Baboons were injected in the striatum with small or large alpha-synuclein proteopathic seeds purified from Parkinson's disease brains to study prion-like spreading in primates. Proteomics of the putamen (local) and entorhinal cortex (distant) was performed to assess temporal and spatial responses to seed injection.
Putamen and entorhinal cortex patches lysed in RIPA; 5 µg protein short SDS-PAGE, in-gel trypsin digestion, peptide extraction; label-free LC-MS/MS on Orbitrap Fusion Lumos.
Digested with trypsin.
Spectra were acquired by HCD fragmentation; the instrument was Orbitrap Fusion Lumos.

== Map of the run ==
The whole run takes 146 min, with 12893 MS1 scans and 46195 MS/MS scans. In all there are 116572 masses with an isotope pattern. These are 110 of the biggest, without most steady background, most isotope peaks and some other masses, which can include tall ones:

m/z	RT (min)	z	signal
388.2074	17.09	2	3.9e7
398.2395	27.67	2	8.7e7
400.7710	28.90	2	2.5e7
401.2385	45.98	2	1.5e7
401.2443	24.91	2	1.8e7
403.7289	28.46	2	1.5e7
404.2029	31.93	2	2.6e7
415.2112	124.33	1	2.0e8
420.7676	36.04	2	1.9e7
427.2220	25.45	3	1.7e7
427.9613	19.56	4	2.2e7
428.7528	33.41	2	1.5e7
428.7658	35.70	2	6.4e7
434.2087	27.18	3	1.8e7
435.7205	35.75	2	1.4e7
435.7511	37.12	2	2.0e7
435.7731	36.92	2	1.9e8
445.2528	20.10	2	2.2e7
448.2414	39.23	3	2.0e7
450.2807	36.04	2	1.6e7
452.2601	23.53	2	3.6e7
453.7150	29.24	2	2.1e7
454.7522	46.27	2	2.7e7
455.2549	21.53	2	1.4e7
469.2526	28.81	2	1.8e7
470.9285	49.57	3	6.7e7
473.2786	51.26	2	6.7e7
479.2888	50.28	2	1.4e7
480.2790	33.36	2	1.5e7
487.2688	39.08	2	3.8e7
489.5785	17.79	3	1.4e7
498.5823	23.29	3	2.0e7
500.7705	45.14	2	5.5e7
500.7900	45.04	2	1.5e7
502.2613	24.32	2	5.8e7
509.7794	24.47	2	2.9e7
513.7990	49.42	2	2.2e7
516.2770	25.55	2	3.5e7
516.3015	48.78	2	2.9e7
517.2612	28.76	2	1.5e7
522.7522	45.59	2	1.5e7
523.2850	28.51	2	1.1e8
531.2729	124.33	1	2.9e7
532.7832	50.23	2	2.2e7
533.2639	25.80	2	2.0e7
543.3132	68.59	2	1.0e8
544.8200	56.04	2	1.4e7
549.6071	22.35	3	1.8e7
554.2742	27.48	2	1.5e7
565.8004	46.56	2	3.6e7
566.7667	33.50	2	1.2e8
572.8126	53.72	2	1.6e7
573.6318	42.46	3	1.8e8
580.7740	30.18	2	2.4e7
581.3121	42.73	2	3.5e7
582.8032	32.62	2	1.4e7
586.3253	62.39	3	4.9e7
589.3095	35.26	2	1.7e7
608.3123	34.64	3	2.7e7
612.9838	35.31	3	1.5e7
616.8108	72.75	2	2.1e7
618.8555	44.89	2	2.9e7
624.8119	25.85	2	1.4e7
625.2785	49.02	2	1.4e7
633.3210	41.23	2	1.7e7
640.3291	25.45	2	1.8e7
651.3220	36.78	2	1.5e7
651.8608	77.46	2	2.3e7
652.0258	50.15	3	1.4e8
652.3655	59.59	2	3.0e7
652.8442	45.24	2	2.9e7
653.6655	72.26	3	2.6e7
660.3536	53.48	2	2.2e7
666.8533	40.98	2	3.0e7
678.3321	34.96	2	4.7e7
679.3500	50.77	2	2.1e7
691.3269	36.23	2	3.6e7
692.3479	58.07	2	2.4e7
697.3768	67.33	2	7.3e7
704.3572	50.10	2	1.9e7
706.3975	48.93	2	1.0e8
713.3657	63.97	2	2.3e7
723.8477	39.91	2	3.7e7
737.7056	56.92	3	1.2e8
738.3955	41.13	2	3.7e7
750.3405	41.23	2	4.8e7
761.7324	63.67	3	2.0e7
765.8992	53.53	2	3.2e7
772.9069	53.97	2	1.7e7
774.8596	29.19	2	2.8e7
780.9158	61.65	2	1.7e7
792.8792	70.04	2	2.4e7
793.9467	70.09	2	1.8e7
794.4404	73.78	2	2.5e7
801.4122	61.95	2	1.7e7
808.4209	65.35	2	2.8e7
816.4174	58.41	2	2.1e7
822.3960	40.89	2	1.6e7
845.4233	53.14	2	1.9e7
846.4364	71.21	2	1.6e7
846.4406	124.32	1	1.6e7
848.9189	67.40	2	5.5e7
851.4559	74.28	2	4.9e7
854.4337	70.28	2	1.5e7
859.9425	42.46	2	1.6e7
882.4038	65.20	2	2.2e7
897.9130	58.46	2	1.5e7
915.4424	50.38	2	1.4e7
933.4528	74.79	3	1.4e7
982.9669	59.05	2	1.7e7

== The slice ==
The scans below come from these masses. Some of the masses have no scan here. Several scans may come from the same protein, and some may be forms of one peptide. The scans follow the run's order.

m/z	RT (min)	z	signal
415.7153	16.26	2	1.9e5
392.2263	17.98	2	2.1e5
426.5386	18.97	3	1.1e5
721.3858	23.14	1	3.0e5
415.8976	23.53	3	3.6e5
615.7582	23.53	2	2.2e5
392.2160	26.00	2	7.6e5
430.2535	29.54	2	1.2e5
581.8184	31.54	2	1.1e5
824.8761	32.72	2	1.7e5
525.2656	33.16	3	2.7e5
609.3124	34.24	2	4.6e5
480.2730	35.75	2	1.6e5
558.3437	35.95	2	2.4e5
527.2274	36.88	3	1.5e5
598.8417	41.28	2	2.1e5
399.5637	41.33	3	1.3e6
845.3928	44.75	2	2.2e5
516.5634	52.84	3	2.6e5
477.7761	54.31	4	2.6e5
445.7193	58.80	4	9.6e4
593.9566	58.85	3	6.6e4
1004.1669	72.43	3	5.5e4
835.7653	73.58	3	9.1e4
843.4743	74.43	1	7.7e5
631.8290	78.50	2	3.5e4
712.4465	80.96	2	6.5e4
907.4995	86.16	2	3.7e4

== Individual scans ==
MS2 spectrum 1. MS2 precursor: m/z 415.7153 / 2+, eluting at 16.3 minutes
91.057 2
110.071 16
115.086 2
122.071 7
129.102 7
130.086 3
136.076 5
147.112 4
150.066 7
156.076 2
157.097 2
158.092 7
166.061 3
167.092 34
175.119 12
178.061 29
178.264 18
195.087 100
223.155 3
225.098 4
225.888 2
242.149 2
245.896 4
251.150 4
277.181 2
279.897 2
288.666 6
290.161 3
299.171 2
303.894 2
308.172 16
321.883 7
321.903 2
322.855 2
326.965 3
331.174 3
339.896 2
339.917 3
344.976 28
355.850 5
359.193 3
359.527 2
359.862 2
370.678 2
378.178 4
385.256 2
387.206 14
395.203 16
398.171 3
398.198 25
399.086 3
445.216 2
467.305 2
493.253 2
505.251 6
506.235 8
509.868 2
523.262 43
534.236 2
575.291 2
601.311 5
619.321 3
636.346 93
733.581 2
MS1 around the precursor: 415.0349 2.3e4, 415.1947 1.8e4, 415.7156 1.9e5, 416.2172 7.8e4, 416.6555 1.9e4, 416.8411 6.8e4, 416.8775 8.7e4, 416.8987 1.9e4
Sequences that fit: {"GHLQGYR": "99%"}
From: Neuronal cell adhesion molecule (NRCAM, A0A2I3LP58, Papio anubis)
Identified fragments: y1 (175.119), y3 (395.203), y4 (523.262), y5 (636.346), y6(2+) (387.206), b2 (195.087), b3 (308.172), b5 (493.253), y1-NH3 (158.092), y3-NH3 (378.178), y4-H2O (505.251), y4-NH3 (506.235), y5-NH3 (619.321), b3-H2O (290.161), a2 (167.092), internal-HL-CO (223.155), internal-LQ (242.149), internal-HL (251.150), internal-LQG (299.171), imm. H (110.071), imm. Y (136.076)

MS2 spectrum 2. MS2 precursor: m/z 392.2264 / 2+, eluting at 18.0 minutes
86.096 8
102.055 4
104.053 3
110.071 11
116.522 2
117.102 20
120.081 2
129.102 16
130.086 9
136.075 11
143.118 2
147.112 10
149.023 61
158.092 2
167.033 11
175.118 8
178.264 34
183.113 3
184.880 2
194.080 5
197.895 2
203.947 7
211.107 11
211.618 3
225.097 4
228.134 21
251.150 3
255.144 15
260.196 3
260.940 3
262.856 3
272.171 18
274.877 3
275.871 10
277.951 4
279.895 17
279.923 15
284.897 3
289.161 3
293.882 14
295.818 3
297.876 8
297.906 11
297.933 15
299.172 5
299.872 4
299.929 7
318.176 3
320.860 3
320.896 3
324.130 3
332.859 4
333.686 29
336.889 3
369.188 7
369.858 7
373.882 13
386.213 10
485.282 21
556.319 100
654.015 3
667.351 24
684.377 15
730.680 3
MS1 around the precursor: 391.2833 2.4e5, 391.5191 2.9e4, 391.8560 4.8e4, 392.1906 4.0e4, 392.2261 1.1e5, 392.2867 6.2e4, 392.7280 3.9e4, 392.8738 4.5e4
Sequences that fit: {"VQAVNPR": "99%"}
From: Neuronal cell adhesion molecule (NRCAM, A0A2I3LP58, Papio anubis)
Identified fragments: y1 (175.118), y2 (272.171), y3 (386.213), y4 (485.282), y5 (556.319), y6 (684.377), b2 (228.134), b3 (299.172), y1-NH3 (158.092), y2-NH3 (255.144), y3-NH3 (369.188), y6-NH3 (667.351), b2-NH3 (211.107)

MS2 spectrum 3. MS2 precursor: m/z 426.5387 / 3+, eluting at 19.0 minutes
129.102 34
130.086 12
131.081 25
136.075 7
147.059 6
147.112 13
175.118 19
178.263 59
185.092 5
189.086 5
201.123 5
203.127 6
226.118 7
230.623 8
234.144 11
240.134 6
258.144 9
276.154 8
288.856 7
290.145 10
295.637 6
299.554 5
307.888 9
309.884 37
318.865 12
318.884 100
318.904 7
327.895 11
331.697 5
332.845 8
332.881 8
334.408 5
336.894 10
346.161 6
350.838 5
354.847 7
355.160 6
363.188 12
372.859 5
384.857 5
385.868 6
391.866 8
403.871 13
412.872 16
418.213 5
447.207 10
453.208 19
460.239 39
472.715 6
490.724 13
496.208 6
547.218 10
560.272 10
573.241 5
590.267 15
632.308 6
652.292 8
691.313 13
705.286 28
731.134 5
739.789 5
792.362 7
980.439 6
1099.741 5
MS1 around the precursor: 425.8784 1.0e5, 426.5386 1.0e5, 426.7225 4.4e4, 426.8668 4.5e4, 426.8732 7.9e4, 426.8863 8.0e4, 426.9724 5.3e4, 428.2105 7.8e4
Sequences that fit: {"SAC[Carbamidomethyl]KE[Methyl]DIPSEK": "60%", "SAC[Carbamidomethyl]KED[Methyl]IPSEK": "20%", "SAC[Carbamidomethyl]K[Methyl]EDIPSEK": "10%"}
Localization is not certain.
From: Astrocytic phosphoprotein PEA-15 (PEA15, A0A096MTM7, Papio anubis)
Identified fragments (top candidate): y1 (147.112), y2 (276.154), y3 (363.188), y4 (460.239), y4(2+) (230.623), y9(2+) (560.272), b4 (447.207), b5 (590.267), b5(2+) (295.637), b6 (705.286), y1-H2O (129.102), y1-NH3 (130.086), y2-H2O (258.144), y3-NH3 (346.161), b5-NH3 (573.241), a2 (131.081), internal-C[Carbamidomethyl]KE[Methyl]D (547.218)

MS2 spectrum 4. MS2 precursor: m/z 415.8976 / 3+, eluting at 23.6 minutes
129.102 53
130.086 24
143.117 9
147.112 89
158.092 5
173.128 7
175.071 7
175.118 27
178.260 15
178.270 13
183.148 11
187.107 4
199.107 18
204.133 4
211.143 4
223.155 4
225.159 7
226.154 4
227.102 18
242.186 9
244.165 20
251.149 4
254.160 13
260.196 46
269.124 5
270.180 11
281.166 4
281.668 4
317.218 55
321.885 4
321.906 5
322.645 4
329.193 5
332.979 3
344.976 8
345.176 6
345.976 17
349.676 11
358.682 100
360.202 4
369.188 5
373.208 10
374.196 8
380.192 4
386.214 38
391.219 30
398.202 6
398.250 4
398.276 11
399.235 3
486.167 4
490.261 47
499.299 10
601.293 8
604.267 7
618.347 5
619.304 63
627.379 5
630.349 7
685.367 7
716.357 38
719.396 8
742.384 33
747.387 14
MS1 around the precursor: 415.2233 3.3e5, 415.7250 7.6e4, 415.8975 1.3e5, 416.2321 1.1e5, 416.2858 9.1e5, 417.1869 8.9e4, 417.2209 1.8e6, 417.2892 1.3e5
Sequences that fit: {"RPHIGGELGGPR": "98%"}
From: Solute carrier family 8 member A2 (SLC8A2, A0A0A0MXD4, Papio anubis)
Identified fragments: y1 (175.118), y3 (329.193), y4 (386.214), y5 (499.299), y7 (685.367), y8 (742.384), b2 (254.160), b3 (391.219), b5(2+) (281.166), b6 (618.347), b7 (747.387), b7(2+) (374.196), y1-NH3 (158.092), y4-NH3 (369.188), b3-H2O (373.208), b3-H2O(2+) (187.107), a7 (719.396)

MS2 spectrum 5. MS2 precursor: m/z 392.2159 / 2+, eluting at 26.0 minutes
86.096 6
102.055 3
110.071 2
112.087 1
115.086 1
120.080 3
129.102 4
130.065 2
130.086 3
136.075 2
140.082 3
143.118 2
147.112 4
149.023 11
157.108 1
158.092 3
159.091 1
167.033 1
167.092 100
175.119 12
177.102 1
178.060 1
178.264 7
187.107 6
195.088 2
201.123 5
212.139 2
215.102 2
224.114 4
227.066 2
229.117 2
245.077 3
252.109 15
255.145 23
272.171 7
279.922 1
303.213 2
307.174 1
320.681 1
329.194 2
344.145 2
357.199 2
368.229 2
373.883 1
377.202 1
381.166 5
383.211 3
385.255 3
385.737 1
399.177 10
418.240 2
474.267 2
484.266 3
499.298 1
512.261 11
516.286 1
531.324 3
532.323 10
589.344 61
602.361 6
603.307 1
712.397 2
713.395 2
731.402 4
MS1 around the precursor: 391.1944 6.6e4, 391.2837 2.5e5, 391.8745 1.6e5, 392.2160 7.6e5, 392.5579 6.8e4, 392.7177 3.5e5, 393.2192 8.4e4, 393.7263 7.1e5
Sequences that fit: {"HGIFGPR": "70%", "anything else": "30%"}
From: Sterol-4-alpha-carboxylate 3-dehydrogenase, decarboxylating (NSDHL, A0A8I5NFW8, Papio anubis), if the peptide is right
Identified fragments: y1 (175.119), y2 (272.171), y3 (329.194), y5 (589.344), b2 (195.088), b5 (512.261), y1-H2O (157.108), y1-NH3 (158.092), y2-NH3 (255.145), a2 (167.092), a5 (484.266), parent-H2O(2+) (383.211), imm. L/I (86.096), imm. H (110.071), imm. R-NH3 (112.087), imm. F (120.080)

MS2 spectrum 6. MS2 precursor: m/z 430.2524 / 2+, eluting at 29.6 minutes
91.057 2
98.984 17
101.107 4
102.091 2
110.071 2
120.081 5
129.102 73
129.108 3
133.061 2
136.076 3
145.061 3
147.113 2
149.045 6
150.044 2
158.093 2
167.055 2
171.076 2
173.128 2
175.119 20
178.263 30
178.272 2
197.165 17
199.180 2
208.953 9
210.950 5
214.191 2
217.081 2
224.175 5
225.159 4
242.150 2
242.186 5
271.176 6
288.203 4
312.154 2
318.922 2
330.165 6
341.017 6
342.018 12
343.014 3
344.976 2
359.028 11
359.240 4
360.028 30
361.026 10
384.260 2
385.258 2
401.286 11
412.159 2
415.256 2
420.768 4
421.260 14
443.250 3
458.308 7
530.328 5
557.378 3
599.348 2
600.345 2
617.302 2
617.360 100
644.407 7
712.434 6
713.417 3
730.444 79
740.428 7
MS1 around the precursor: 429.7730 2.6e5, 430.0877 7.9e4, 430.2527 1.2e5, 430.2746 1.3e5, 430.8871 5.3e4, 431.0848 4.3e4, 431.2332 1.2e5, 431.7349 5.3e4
Sequences that fit: {"SGASVVAIR": "90%"}
From: Heterochromatin protein 1-binding protein 3 (HP1BP3, A0A096MYQ2, Papio anubis)
Identified fragments: y1 (175.119), y2 (288.203), y3 (359.240), y4 (458.308), y5 (557.378), y6 (644.407), b2 (145.061), y1-NH3 (158.093), y2-NH3 (271.176)

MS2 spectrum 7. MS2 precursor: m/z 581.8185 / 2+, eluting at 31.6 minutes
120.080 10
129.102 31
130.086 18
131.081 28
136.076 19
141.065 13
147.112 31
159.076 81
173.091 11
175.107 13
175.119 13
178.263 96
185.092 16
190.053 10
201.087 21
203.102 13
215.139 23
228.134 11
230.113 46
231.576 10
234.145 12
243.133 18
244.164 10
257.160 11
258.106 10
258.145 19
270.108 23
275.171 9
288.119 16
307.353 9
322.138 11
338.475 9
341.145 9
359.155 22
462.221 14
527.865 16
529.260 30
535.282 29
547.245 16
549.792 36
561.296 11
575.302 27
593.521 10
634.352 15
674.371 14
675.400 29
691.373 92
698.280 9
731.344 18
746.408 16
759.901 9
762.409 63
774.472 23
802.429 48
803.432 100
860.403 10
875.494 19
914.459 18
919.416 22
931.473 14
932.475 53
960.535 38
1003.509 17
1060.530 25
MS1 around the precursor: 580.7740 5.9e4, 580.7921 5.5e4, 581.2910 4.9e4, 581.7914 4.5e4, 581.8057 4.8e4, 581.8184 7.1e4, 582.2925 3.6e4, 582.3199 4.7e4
Sequences that fit: {"TTGEVVSGVVSK": "90%"}
From: Cytoskeleton-associated protein 5 (CKAP5, A0A096N390, Papio anubis)
Identified fragments: y1 (147.112), y2 (234.145), y7 (675.400), y8 (774.472), y10 (960.535), b2 (203.102), y1-H2O (129.102), y1-NH3 (130.086), b2-H2O (185.092), a2 (175.107)
Probable second peptide in the scan: TGAEGAVLDEAK (2+, m/z 580.79): b2 (159.076), b3 (230.113), b4 (359.155), y4 (462.221), y5 (575.302), y6 (674.371), y8 (802.429), y9 (931.473)

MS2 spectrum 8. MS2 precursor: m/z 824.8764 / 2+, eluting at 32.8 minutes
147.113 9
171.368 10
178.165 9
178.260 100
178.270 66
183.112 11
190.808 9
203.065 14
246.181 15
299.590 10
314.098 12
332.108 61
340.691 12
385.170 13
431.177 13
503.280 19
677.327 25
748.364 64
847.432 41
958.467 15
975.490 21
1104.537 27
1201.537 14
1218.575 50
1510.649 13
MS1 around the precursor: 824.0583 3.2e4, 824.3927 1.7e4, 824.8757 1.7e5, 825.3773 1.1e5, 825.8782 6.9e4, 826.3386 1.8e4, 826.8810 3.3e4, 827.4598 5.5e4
Sequences that fit: {"SDEVNEQVAC[Propionamide]QEVK": "90%"}
From: A-kinase anchoring protein 12 (AKAP12, A0A2I3LMR5, Papio anubis)
Identified fragments: y1 (147.113), y2 (246.181), y4 (503.280), y5 (677.327), y6 (748.364), y7 (847.432), y8 (975.490), y9 (1104.537), y10 (1218.575), b2 (203.065), b3 (332.108), b4 (431.177), y8-NH3 (958.467), b3-H2O (314.098)

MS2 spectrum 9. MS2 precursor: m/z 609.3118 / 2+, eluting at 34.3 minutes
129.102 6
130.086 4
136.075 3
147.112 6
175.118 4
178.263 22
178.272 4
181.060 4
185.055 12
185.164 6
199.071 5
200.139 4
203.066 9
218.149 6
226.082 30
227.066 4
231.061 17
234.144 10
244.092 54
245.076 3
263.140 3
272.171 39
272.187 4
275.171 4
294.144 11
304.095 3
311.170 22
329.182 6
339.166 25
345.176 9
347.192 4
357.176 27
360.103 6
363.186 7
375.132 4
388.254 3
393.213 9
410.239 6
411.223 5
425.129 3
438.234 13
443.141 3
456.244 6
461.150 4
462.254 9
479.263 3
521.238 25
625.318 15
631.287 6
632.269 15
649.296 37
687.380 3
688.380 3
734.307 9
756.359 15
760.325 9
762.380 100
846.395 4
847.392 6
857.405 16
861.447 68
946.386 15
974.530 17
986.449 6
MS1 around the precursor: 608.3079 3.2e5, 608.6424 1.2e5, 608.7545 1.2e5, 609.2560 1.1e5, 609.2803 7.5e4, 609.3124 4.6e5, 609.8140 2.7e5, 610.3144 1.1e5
Sequences that fit: {"ENIVIQC[Propionamide]EAK": "90%"}
From: Neuronal cell adhesion molecule (NRCAM, A0A2I3LP58, Papio anubis)
Identified fragments: y1 (147.112), y2 (218.149), y3 (347.192), y4 (521.238), y5 (649.296), y6 (762.380), y7 (861.447), y8 (974.530), b2 (244.092), b3 (357.176), b4 (456.244), y1-H2O (129.102), y1-NH3 (130.086), y2-H2O (200.139), y5-H2O (631.287), y5-NH3 (632.269), b2-H2O (226.082), b2-NH3 (227.066), b3-H2O (339.166), b4-H2O (438.234), a3 (329.182), internal-C[Propionamide]E (304.095), internal-C[Propionamide]EA (375.132)

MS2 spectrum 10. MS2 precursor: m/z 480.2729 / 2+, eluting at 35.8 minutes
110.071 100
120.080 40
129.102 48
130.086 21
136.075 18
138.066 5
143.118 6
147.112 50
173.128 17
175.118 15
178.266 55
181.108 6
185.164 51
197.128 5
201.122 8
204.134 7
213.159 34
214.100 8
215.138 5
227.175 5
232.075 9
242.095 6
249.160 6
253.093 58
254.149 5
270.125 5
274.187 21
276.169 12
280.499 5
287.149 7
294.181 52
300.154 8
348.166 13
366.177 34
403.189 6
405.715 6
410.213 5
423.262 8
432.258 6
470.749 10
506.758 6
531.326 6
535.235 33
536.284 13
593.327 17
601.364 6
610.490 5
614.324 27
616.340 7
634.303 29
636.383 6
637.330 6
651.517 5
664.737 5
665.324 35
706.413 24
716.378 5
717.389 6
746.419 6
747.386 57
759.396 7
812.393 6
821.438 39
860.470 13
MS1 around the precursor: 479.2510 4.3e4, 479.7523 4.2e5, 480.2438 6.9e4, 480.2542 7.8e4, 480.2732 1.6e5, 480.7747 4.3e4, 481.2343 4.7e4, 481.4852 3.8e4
Sequences that fit: {"VLLVSEDGK": "99%"}
From: N-acetyl-D-glucosamine kinase (NAGK, A0A096N0X7, Papio anubis)
Identified fragments: y1 (147.112), y2 (204.134), y5 (535.235), y6 (634.303), y7 (747.386), y8 (860.470), b2 (213.159), y1-H2O (129.102), y1-NH3 (130.086), a2 (185.164)
Probable second peptide in the scan: HDIIGEFK (2+, m/z 479.75): b2 (253.093), y2 (294.181), b3 (366.177), b5 (536.284), y5 (593.327), b6 (665.324), y6 (706.413), b7 (812.393), y7 (821.438)

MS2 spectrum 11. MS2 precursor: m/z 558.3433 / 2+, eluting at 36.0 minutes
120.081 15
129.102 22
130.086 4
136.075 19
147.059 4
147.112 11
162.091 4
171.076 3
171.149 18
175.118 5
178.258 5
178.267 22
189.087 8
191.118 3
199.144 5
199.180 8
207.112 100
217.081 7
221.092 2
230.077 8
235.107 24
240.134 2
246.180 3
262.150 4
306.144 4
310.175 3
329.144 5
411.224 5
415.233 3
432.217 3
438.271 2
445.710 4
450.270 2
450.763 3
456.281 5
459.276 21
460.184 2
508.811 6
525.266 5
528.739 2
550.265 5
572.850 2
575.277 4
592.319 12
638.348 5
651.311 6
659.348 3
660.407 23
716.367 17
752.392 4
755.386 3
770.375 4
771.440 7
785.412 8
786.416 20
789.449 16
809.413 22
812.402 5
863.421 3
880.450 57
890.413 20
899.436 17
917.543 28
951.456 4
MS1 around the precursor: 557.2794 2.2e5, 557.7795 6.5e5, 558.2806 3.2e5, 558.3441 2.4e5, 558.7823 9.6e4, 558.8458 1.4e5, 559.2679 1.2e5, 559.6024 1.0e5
Sequences that fit: {"VVKEPLGFVK": "99%"}
From: Synaptophysin (SYP, A0A096MN00, Papio anubis)
Identified fragments: y1 (147.112), y2 (246.180), y4 (450.270), y6 (660.407), y7 (789.449), y8 (917.543), y8(2+) (459.276), y9(2+) (508.811), b2 (199.144), b4 (456.281), y1-H2O (129.102), y1-NH3 (130.086), y7-H2O (771.440), y8-NH3(2+) (450.763), b4-H2O (438.271), a2 (171.149), internal-PLGF (415.233), imm. F (120.081)
Probable second peptide in the scan: SFAGNLNTYK (2+, m/z 557.78): b2 (235.107), b3 (306.144), y2 (310.175), y3 (411.224), y4 (525.266), y5 (638.348), y6 (752.392), y7 (809.413), y8 (880.450)

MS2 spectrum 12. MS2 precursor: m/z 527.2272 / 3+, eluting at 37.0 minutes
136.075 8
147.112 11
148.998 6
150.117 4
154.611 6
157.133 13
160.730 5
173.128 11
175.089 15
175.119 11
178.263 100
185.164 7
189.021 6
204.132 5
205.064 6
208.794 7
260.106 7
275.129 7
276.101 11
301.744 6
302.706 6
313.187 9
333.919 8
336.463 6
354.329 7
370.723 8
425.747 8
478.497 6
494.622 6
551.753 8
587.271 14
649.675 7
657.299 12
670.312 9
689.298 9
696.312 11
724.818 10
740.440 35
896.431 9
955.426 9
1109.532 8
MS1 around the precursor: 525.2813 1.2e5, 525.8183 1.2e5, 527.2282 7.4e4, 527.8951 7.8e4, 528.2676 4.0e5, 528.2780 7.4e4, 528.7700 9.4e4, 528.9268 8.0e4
Sequences that fit: {"MAGM[Oxidation]AFDFENM[Oxidation]KR": "98%"}
From: Rab GDP dissociation inhibitor (GDI1, A0A2I3M2R1, Papio anubis)
Identified fragments: y1 (175.119), y7 (955.426), y8(2+) (551.753), y9(2+) (587.271), y11(2+) (689.298), y12(2+) (724.818), b3 (260.106), y9-CH4SO (1109.532), y11-CH4SO(2+) (657.299), a2 (175.089)

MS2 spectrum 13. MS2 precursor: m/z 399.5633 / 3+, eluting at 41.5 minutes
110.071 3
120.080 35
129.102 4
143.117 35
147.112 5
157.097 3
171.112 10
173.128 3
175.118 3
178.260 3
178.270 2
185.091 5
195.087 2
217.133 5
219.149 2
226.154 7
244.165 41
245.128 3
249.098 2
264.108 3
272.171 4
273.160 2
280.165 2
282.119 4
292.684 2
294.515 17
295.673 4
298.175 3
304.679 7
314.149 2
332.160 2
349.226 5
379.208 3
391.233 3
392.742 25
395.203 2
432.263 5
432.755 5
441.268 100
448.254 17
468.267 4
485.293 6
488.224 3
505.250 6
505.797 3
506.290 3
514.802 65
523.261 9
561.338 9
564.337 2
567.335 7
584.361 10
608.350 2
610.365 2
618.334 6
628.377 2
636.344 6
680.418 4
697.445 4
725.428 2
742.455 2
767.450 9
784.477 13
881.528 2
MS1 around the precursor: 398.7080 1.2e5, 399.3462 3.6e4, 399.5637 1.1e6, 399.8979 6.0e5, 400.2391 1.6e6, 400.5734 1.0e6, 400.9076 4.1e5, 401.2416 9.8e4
Sequences that fit: {"LQHGSILGFPK": "99%"}
From: Glutamate dehydrogenase 1, mitochondrial (GLUD1, A0A8I5N529, Papio anubis)
Identified fragments: y1 (147.112), y2 (244.165), y3 (391.233), y4 (448.254), y5 (561.338), b3 (379.208), b5 (523.261), b6 (636.344), y1-H2O (129.102), y2-H2O (226.154), b5-H2O (505.250), b6-H2O (618.334), a6 (608.350), internal-HGS-H2O (264.108), internal-HGS (282.119), internal-HGSI (395.203), imm. H (110.071), imm. F (120.080)

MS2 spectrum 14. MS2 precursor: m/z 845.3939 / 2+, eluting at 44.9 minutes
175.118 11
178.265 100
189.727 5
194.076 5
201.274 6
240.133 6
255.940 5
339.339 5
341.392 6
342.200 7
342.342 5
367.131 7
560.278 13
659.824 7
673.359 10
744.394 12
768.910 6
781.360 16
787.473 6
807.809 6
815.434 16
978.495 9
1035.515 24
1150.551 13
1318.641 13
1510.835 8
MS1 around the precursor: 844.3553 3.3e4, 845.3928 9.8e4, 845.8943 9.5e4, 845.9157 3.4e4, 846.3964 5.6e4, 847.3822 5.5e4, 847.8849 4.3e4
Sequences that fit: {"EANGPADGYAAIAQADR": "99%"}
From: Clathrin light chain (CLTB, A0A8I5R1P9, Papio anubis)
Identified fragments: y1 (175.118), y5 (560.278), y6 (673.359), y7 (744.394), y8 (815.434), y9 (978.495), y10 (1035.515), y11 (1150.551), y13 (1318.641), y13(2+) (659.824)

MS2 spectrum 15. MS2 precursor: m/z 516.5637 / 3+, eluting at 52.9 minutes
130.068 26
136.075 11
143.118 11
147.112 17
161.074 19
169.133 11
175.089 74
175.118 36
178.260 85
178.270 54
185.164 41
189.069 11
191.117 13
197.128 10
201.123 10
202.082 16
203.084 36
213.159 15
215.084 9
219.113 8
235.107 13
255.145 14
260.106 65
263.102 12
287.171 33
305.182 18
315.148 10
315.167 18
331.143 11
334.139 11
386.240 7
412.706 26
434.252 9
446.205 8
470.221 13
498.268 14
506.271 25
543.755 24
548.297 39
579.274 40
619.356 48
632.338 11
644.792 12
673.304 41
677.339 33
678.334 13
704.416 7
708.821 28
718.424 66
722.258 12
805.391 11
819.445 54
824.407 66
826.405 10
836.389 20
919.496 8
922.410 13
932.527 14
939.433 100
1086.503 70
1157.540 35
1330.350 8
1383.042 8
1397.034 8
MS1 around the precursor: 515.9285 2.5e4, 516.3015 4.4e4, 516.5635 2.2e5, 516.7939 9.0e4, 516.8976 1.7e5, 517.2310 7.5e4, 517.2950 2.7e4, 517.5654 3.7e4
Against scan 12, this peptide measures about 31.99 Da lighter. Shared peaks include scan 12's b3 and y1. Shifted by that mass, divided by the ion's charge: scan 12's y11(2+) to 673.304, y12(2+) to 708.821.
Sequences that fit: {"MAGMAFDFENMKR": "99%"}
From: Rab GDP dissociation inhibitor (GDI1, A0A2I3M2R1, Papio anubis)
Identified fragments: y1 (175.118), y3 (434.252), y4 (548.297), y5 (677.339), y6 (824.407), y6(2+) (412.706), y7 (939.433), y7(2+) (470.221), y8 (1086.503), y8(2+) (543.755), y9 (1157.540), y9(2+) (579.274), y10(2+) (644.792), y11(2+) (673.304), y12(2+) (708.821), b2 (203.084), b3 (260.106), y7-NH3 (922.410), a2 (175.089), internal-GM-CO (161.074), internal-GM (189.069), internal-AF-CO (191.117), internal-AF (219.113), internal-FD-CO (235.107), internal-FD (263.102), internal-AGMA (331.143), internal-AFD (334.139)
Probable second peptide in the scan: SGGIVISPFR (2+, m/z 516.79): b3 (202.082), b4 (315.167), y4 (506.271), y5 (619.356), y6 (718.424)

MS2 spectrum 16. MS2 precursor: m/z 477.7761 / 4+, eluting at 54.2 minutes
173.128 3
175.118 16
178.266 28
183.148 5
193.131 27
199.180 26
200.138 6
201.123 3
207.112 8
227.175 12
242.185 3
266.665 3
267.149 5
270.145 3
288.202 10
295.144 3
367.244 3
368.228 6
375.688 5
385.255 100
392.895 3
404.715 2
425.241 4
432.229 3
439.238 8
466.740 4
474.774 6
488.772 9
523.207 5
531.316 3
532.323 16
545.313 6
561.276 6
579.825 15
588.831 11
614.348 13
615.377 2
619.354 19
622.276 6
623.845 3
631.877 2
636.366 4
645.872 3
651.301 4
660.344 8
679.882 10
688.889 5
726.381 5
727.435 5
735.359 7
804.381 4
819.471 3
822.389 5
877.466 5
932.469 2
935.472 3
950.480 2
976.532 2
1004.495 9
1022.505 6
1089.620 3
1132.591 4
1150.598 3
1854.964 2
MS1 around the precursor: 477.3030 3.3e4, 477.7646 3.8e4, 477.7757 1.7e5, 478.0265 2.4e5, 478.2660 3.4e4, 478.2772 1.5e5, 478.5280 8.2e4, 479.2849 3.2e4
Sequences that fit: {"IIK[Methyl]PC[Carbamidomethyl]NHVLSLSFPIR": "80%", "anything else": "20%"}
From: Glutamate dehydrogenase 1, mitochondrial (GLUD1, A0A8I5N529, Papio anubis), if the peptide is right
Identified fragments: y1 (175.118), y2 (288.202), y3 (385.255), y3(2+) (193.131), y4 (532.323), y4(2+) (266.665), y5 (619.354), y7 (819.471), b2 (227.175), b7 (877.466), b7(2+) (439.238), b8 (976.532), b8(2+) (488.772), b9 (1089.620), b9(2+) (545.313), b10(2+) (588.831), b12(2+) (688.889), y3-H2O (367.244), y3-NH3 (368.228), b10-H2O(2+) (579.825), b11-H2O(2+) (636.366), b12-H2O(2+) (679.882), a2 (199.180), internal-LS-CO (173.128), internal-LS (201.123)

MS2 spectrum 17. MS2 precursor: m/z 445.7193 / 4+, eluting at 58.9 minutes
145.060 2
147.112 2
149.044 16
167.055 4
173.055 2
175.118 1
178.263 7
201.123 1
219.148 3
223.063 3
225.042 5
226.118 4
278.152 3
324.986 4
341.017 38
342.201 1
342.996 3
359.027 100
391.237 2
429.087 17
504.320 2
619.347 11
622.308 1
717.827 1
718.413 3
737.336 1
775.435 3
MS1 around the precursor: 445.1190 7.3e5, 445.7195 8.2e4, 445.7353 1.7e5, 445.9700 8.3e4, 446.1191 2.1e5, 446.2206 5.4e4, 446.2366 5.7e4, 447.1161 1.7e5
Sequences that fit: {"VFVDGHQLFDFYHR": "90%"}
From: Galectin (LGALSL, A0A096P062, Papio anubis)
Identified fragments: y1 (175.118), y4 (622.308), y5 (737.336), y11(2+) (717.827), a2 (219.148)

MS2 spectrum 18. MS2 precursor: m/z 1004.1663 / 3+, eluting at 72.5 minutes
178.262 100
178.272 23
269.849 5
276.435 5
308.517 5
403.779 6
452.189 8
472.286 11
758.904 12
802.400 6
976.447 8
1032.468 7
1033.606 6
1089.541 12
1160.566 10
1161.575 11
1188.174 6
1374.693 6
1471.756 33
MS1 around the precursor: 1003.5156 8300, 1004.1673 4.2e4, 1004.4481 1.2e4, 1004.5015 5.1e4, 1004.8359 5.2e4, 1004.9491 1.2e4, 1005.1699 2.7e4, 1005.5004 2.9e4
Sequences that fit: {"ADHQPLTEASYVNLPTIALC[Propionamide]NTDSPLR": "40%", "anything else": "60%"}
From: Small ribosomal subunit protein uS2 (RPSA, A0A8I5QZX0, Papio anubis), if the peptide is right
Identified fragments: y4 (472.286), y7 (802.400), y8 (976.447), y9 (1089.541), y10 (1160.566), y12 (1374.693), y13 (1471.756), b4 (452.189), b10-H2O (1032.468), y10 13C (1161.575)

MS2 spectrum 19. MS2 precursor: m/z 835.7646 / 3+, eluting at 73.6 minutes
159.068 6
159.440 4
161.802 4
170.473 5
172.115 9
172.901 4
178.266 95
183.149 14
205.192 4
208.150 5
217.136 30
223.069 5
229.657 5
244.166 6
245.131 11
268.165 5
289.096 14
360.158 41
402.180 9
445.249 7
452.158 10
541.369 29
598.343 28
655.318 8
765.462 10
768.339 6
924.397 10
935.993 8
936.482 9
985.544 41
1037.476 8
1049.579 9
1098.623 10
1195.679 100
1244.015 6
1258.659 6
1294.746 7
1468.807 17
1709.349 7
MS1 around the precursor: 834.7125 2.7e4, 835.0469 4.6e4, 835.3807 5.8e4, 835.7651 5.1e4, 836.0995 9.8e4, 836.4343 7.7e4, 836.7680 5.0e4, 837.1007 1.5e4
Sequences that fit: {"MLDLYC[Carbamidomethyl]QISSVPIGYSHPALLK": "90%"}
From: 4-aminobutyrate aminotransferase, mitochondrial (ABAT, A0A2I3N2G8, Papio anubis)
Identified fragments: y5 (541.369), y7 (765.462), y9 (985.544), y10 (1098.623), y11 (1195.679), y11(2+) (598.343), y12 (1294.746), y14 (1468.807), b2 (245.131), b3 (360.158), b7 (924.397), b8 (1037.476), a2 (217.136), internal-PIG (268.165), internal-C[Carbamidomethyl]Q (289.096), internal-C[Carbamidomethyl]QI (402.180), internal-YC[Carbamidomethyl]Q (452.158), internal-PIGYSH (655.318)

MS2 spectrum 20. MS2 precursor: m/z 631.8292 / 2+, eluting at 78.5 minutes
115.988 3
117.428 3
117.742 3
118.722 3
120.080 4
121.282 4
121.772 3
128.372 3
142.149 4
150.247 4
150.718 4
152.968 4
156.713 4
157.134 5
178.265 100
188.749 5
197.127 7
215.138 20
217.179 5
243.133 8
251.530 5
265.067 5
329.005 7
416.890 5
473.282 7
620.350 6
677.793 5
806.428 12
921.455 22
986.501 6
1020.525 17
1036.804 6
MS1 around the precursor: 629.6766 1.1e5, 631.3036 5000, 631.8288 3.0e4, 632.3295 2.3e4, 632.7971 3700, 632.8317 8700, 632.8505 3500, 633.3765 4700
Sequences that fit: {"EIVDWFNALR": "99%"}
From: ArfGAP with dual PH domains 1 (A0A096NDP0, Papio anubis)
Identified fragments: y4 (473.282), y5 (620.350), y6 (806.428), y7 (921.455), y8 (1020.525), b2 (243.133), a2 (215.138), imm. F (120.080)

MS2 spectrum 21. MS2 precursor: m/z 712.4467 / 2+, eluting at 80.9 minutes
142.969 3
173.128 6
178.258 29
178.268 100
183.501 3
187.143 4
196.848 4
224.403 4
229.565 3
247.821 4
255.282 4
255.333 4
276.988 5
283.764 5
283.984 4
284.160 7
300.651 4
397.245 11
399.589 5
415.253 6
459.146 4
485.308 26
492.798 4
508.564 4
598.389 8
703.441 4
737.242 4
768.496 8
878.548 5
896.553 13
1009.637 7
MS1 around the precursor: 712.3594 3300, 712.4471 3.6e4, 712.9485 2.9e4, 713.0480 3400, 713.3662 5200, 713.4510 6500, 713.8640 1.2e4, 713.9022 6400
Sequences that fit: {"SLTLLQAVLPQIK": "90%"}
From: Rho GTPase-activating protein 44 (ARHGAP44, A0A2I3MMU9, Papio anubis)
Identified fragments: y4 (485.308), y5 (598.389), y7 (768.496), y8 (896.553), y9 (1009.637), b4 (415.253), b3-H2O (284.160), b4-H2O (397.245), a2 (173.128), parent-H2O(2+) (703.441)

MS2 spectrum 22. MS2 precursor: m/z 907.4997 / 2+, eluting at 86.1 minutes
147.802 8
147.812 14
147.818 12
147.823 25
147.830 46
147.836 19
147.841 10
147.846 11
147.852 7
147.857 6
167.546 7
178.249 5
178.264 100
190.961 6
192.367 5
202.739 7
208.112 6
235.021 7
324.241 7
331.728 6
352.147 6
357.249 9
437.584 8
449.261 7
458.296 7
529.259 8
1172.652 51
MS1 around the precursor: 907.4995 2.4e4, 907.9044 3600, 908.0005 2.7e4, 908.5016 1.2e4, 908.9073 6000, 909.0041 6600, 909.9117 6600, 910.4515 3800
Sequences that fit: {"ASQELIPIEDFITPLK": "90%"}
From: Large ribosomal subunit protein mL40 (MRPL40, A0A096NRC1, Papio anubis)
Identified fragments: y3 (357.249), y4 (458.296), y10 (1172.652), b5 (529.259)

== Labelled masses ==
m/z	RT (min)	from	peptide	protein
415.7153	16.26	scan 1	GHLQGYR	NRCAM
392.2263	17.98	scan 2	VQAVNPR	NRCAM
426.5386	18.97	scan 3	SAC[Carbamidomethyl]KE[Methyl]DIPSEK (site uncertain)	PEA15
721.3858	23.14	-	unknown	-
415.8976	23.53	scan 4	RPHIGGELGGPR	SLC8A2
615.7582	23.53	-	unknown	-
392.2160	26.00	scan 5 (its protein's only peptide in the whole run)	HGIFGPR (uncertain)	NSDHL, if the peptide is right (rests on one peptide)
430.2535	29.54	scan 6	SGASVVAIR	HP1BP3
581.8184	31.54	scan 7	TTGEVVSGVVSK	CKAP5
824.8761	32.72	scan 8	SDEVNEQVAC[Propionamide]QEVK	AKAP12
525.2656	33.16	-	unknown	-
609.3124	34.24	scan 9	ENIVIQC[Propionamide]EAK	NRCAM
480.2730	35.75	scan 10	VLLVSEDGK	NAGK
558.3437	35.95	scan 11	VVKEPLGFVK	SYP
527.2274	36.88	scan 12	MAGM[Oxidation]AFDFENM[Oxidation]KR	GDI1
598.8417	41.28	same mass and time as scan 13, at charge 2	LQHGSILGFPK	GLUD1
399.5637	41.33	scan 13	LQHGSILGFPK	GLUD1
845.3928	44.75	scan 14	EANGPADGYAAIAQADR	CLTB
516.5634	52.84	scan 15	MAGMAFDFENMKR	GDI1
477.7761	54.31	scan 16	IIK[Methyl]PC[Carbamidomethyl]NHVLSLSFPIR (uncertain)	GLUD1, if the peptide is right
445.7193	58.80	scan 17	VFVDGHQLFDFYHR	LGALSL
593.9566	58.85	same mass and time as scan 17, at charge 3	VFVDGHQLFDFYHR	LGALSL
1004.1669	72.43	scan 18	ADHQPLTEASYVNLPTIALC[Propionamide]NTDSPLR (only a guess)	RPSA, if the peptide is right
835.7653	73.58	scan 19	MLDLYC[Carbamidomethyl]QISSVPIGYSHPALLK	ABAT
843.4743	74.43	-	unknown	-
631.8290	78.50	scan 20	EIVDWFNALR	ArfGAP with dual PH domains 1 (A0A096NDP0)
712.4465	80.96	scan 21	SLTLLQAVLPQIK	ARHGAP44
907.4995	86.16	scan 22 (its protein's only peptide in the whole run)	ASQELIPIEDFITPLK	MRPL40 (rests on one peptide)

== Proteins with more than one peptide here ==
- Scans 1, 2 and 9: 3 peptides of Neuronal cell adhesion molecule (NRCAM, A0A2I3LP58, Papio anubis). These scans cover residues 62-71, 876-882 and 1063-1069 of its 1304 residues.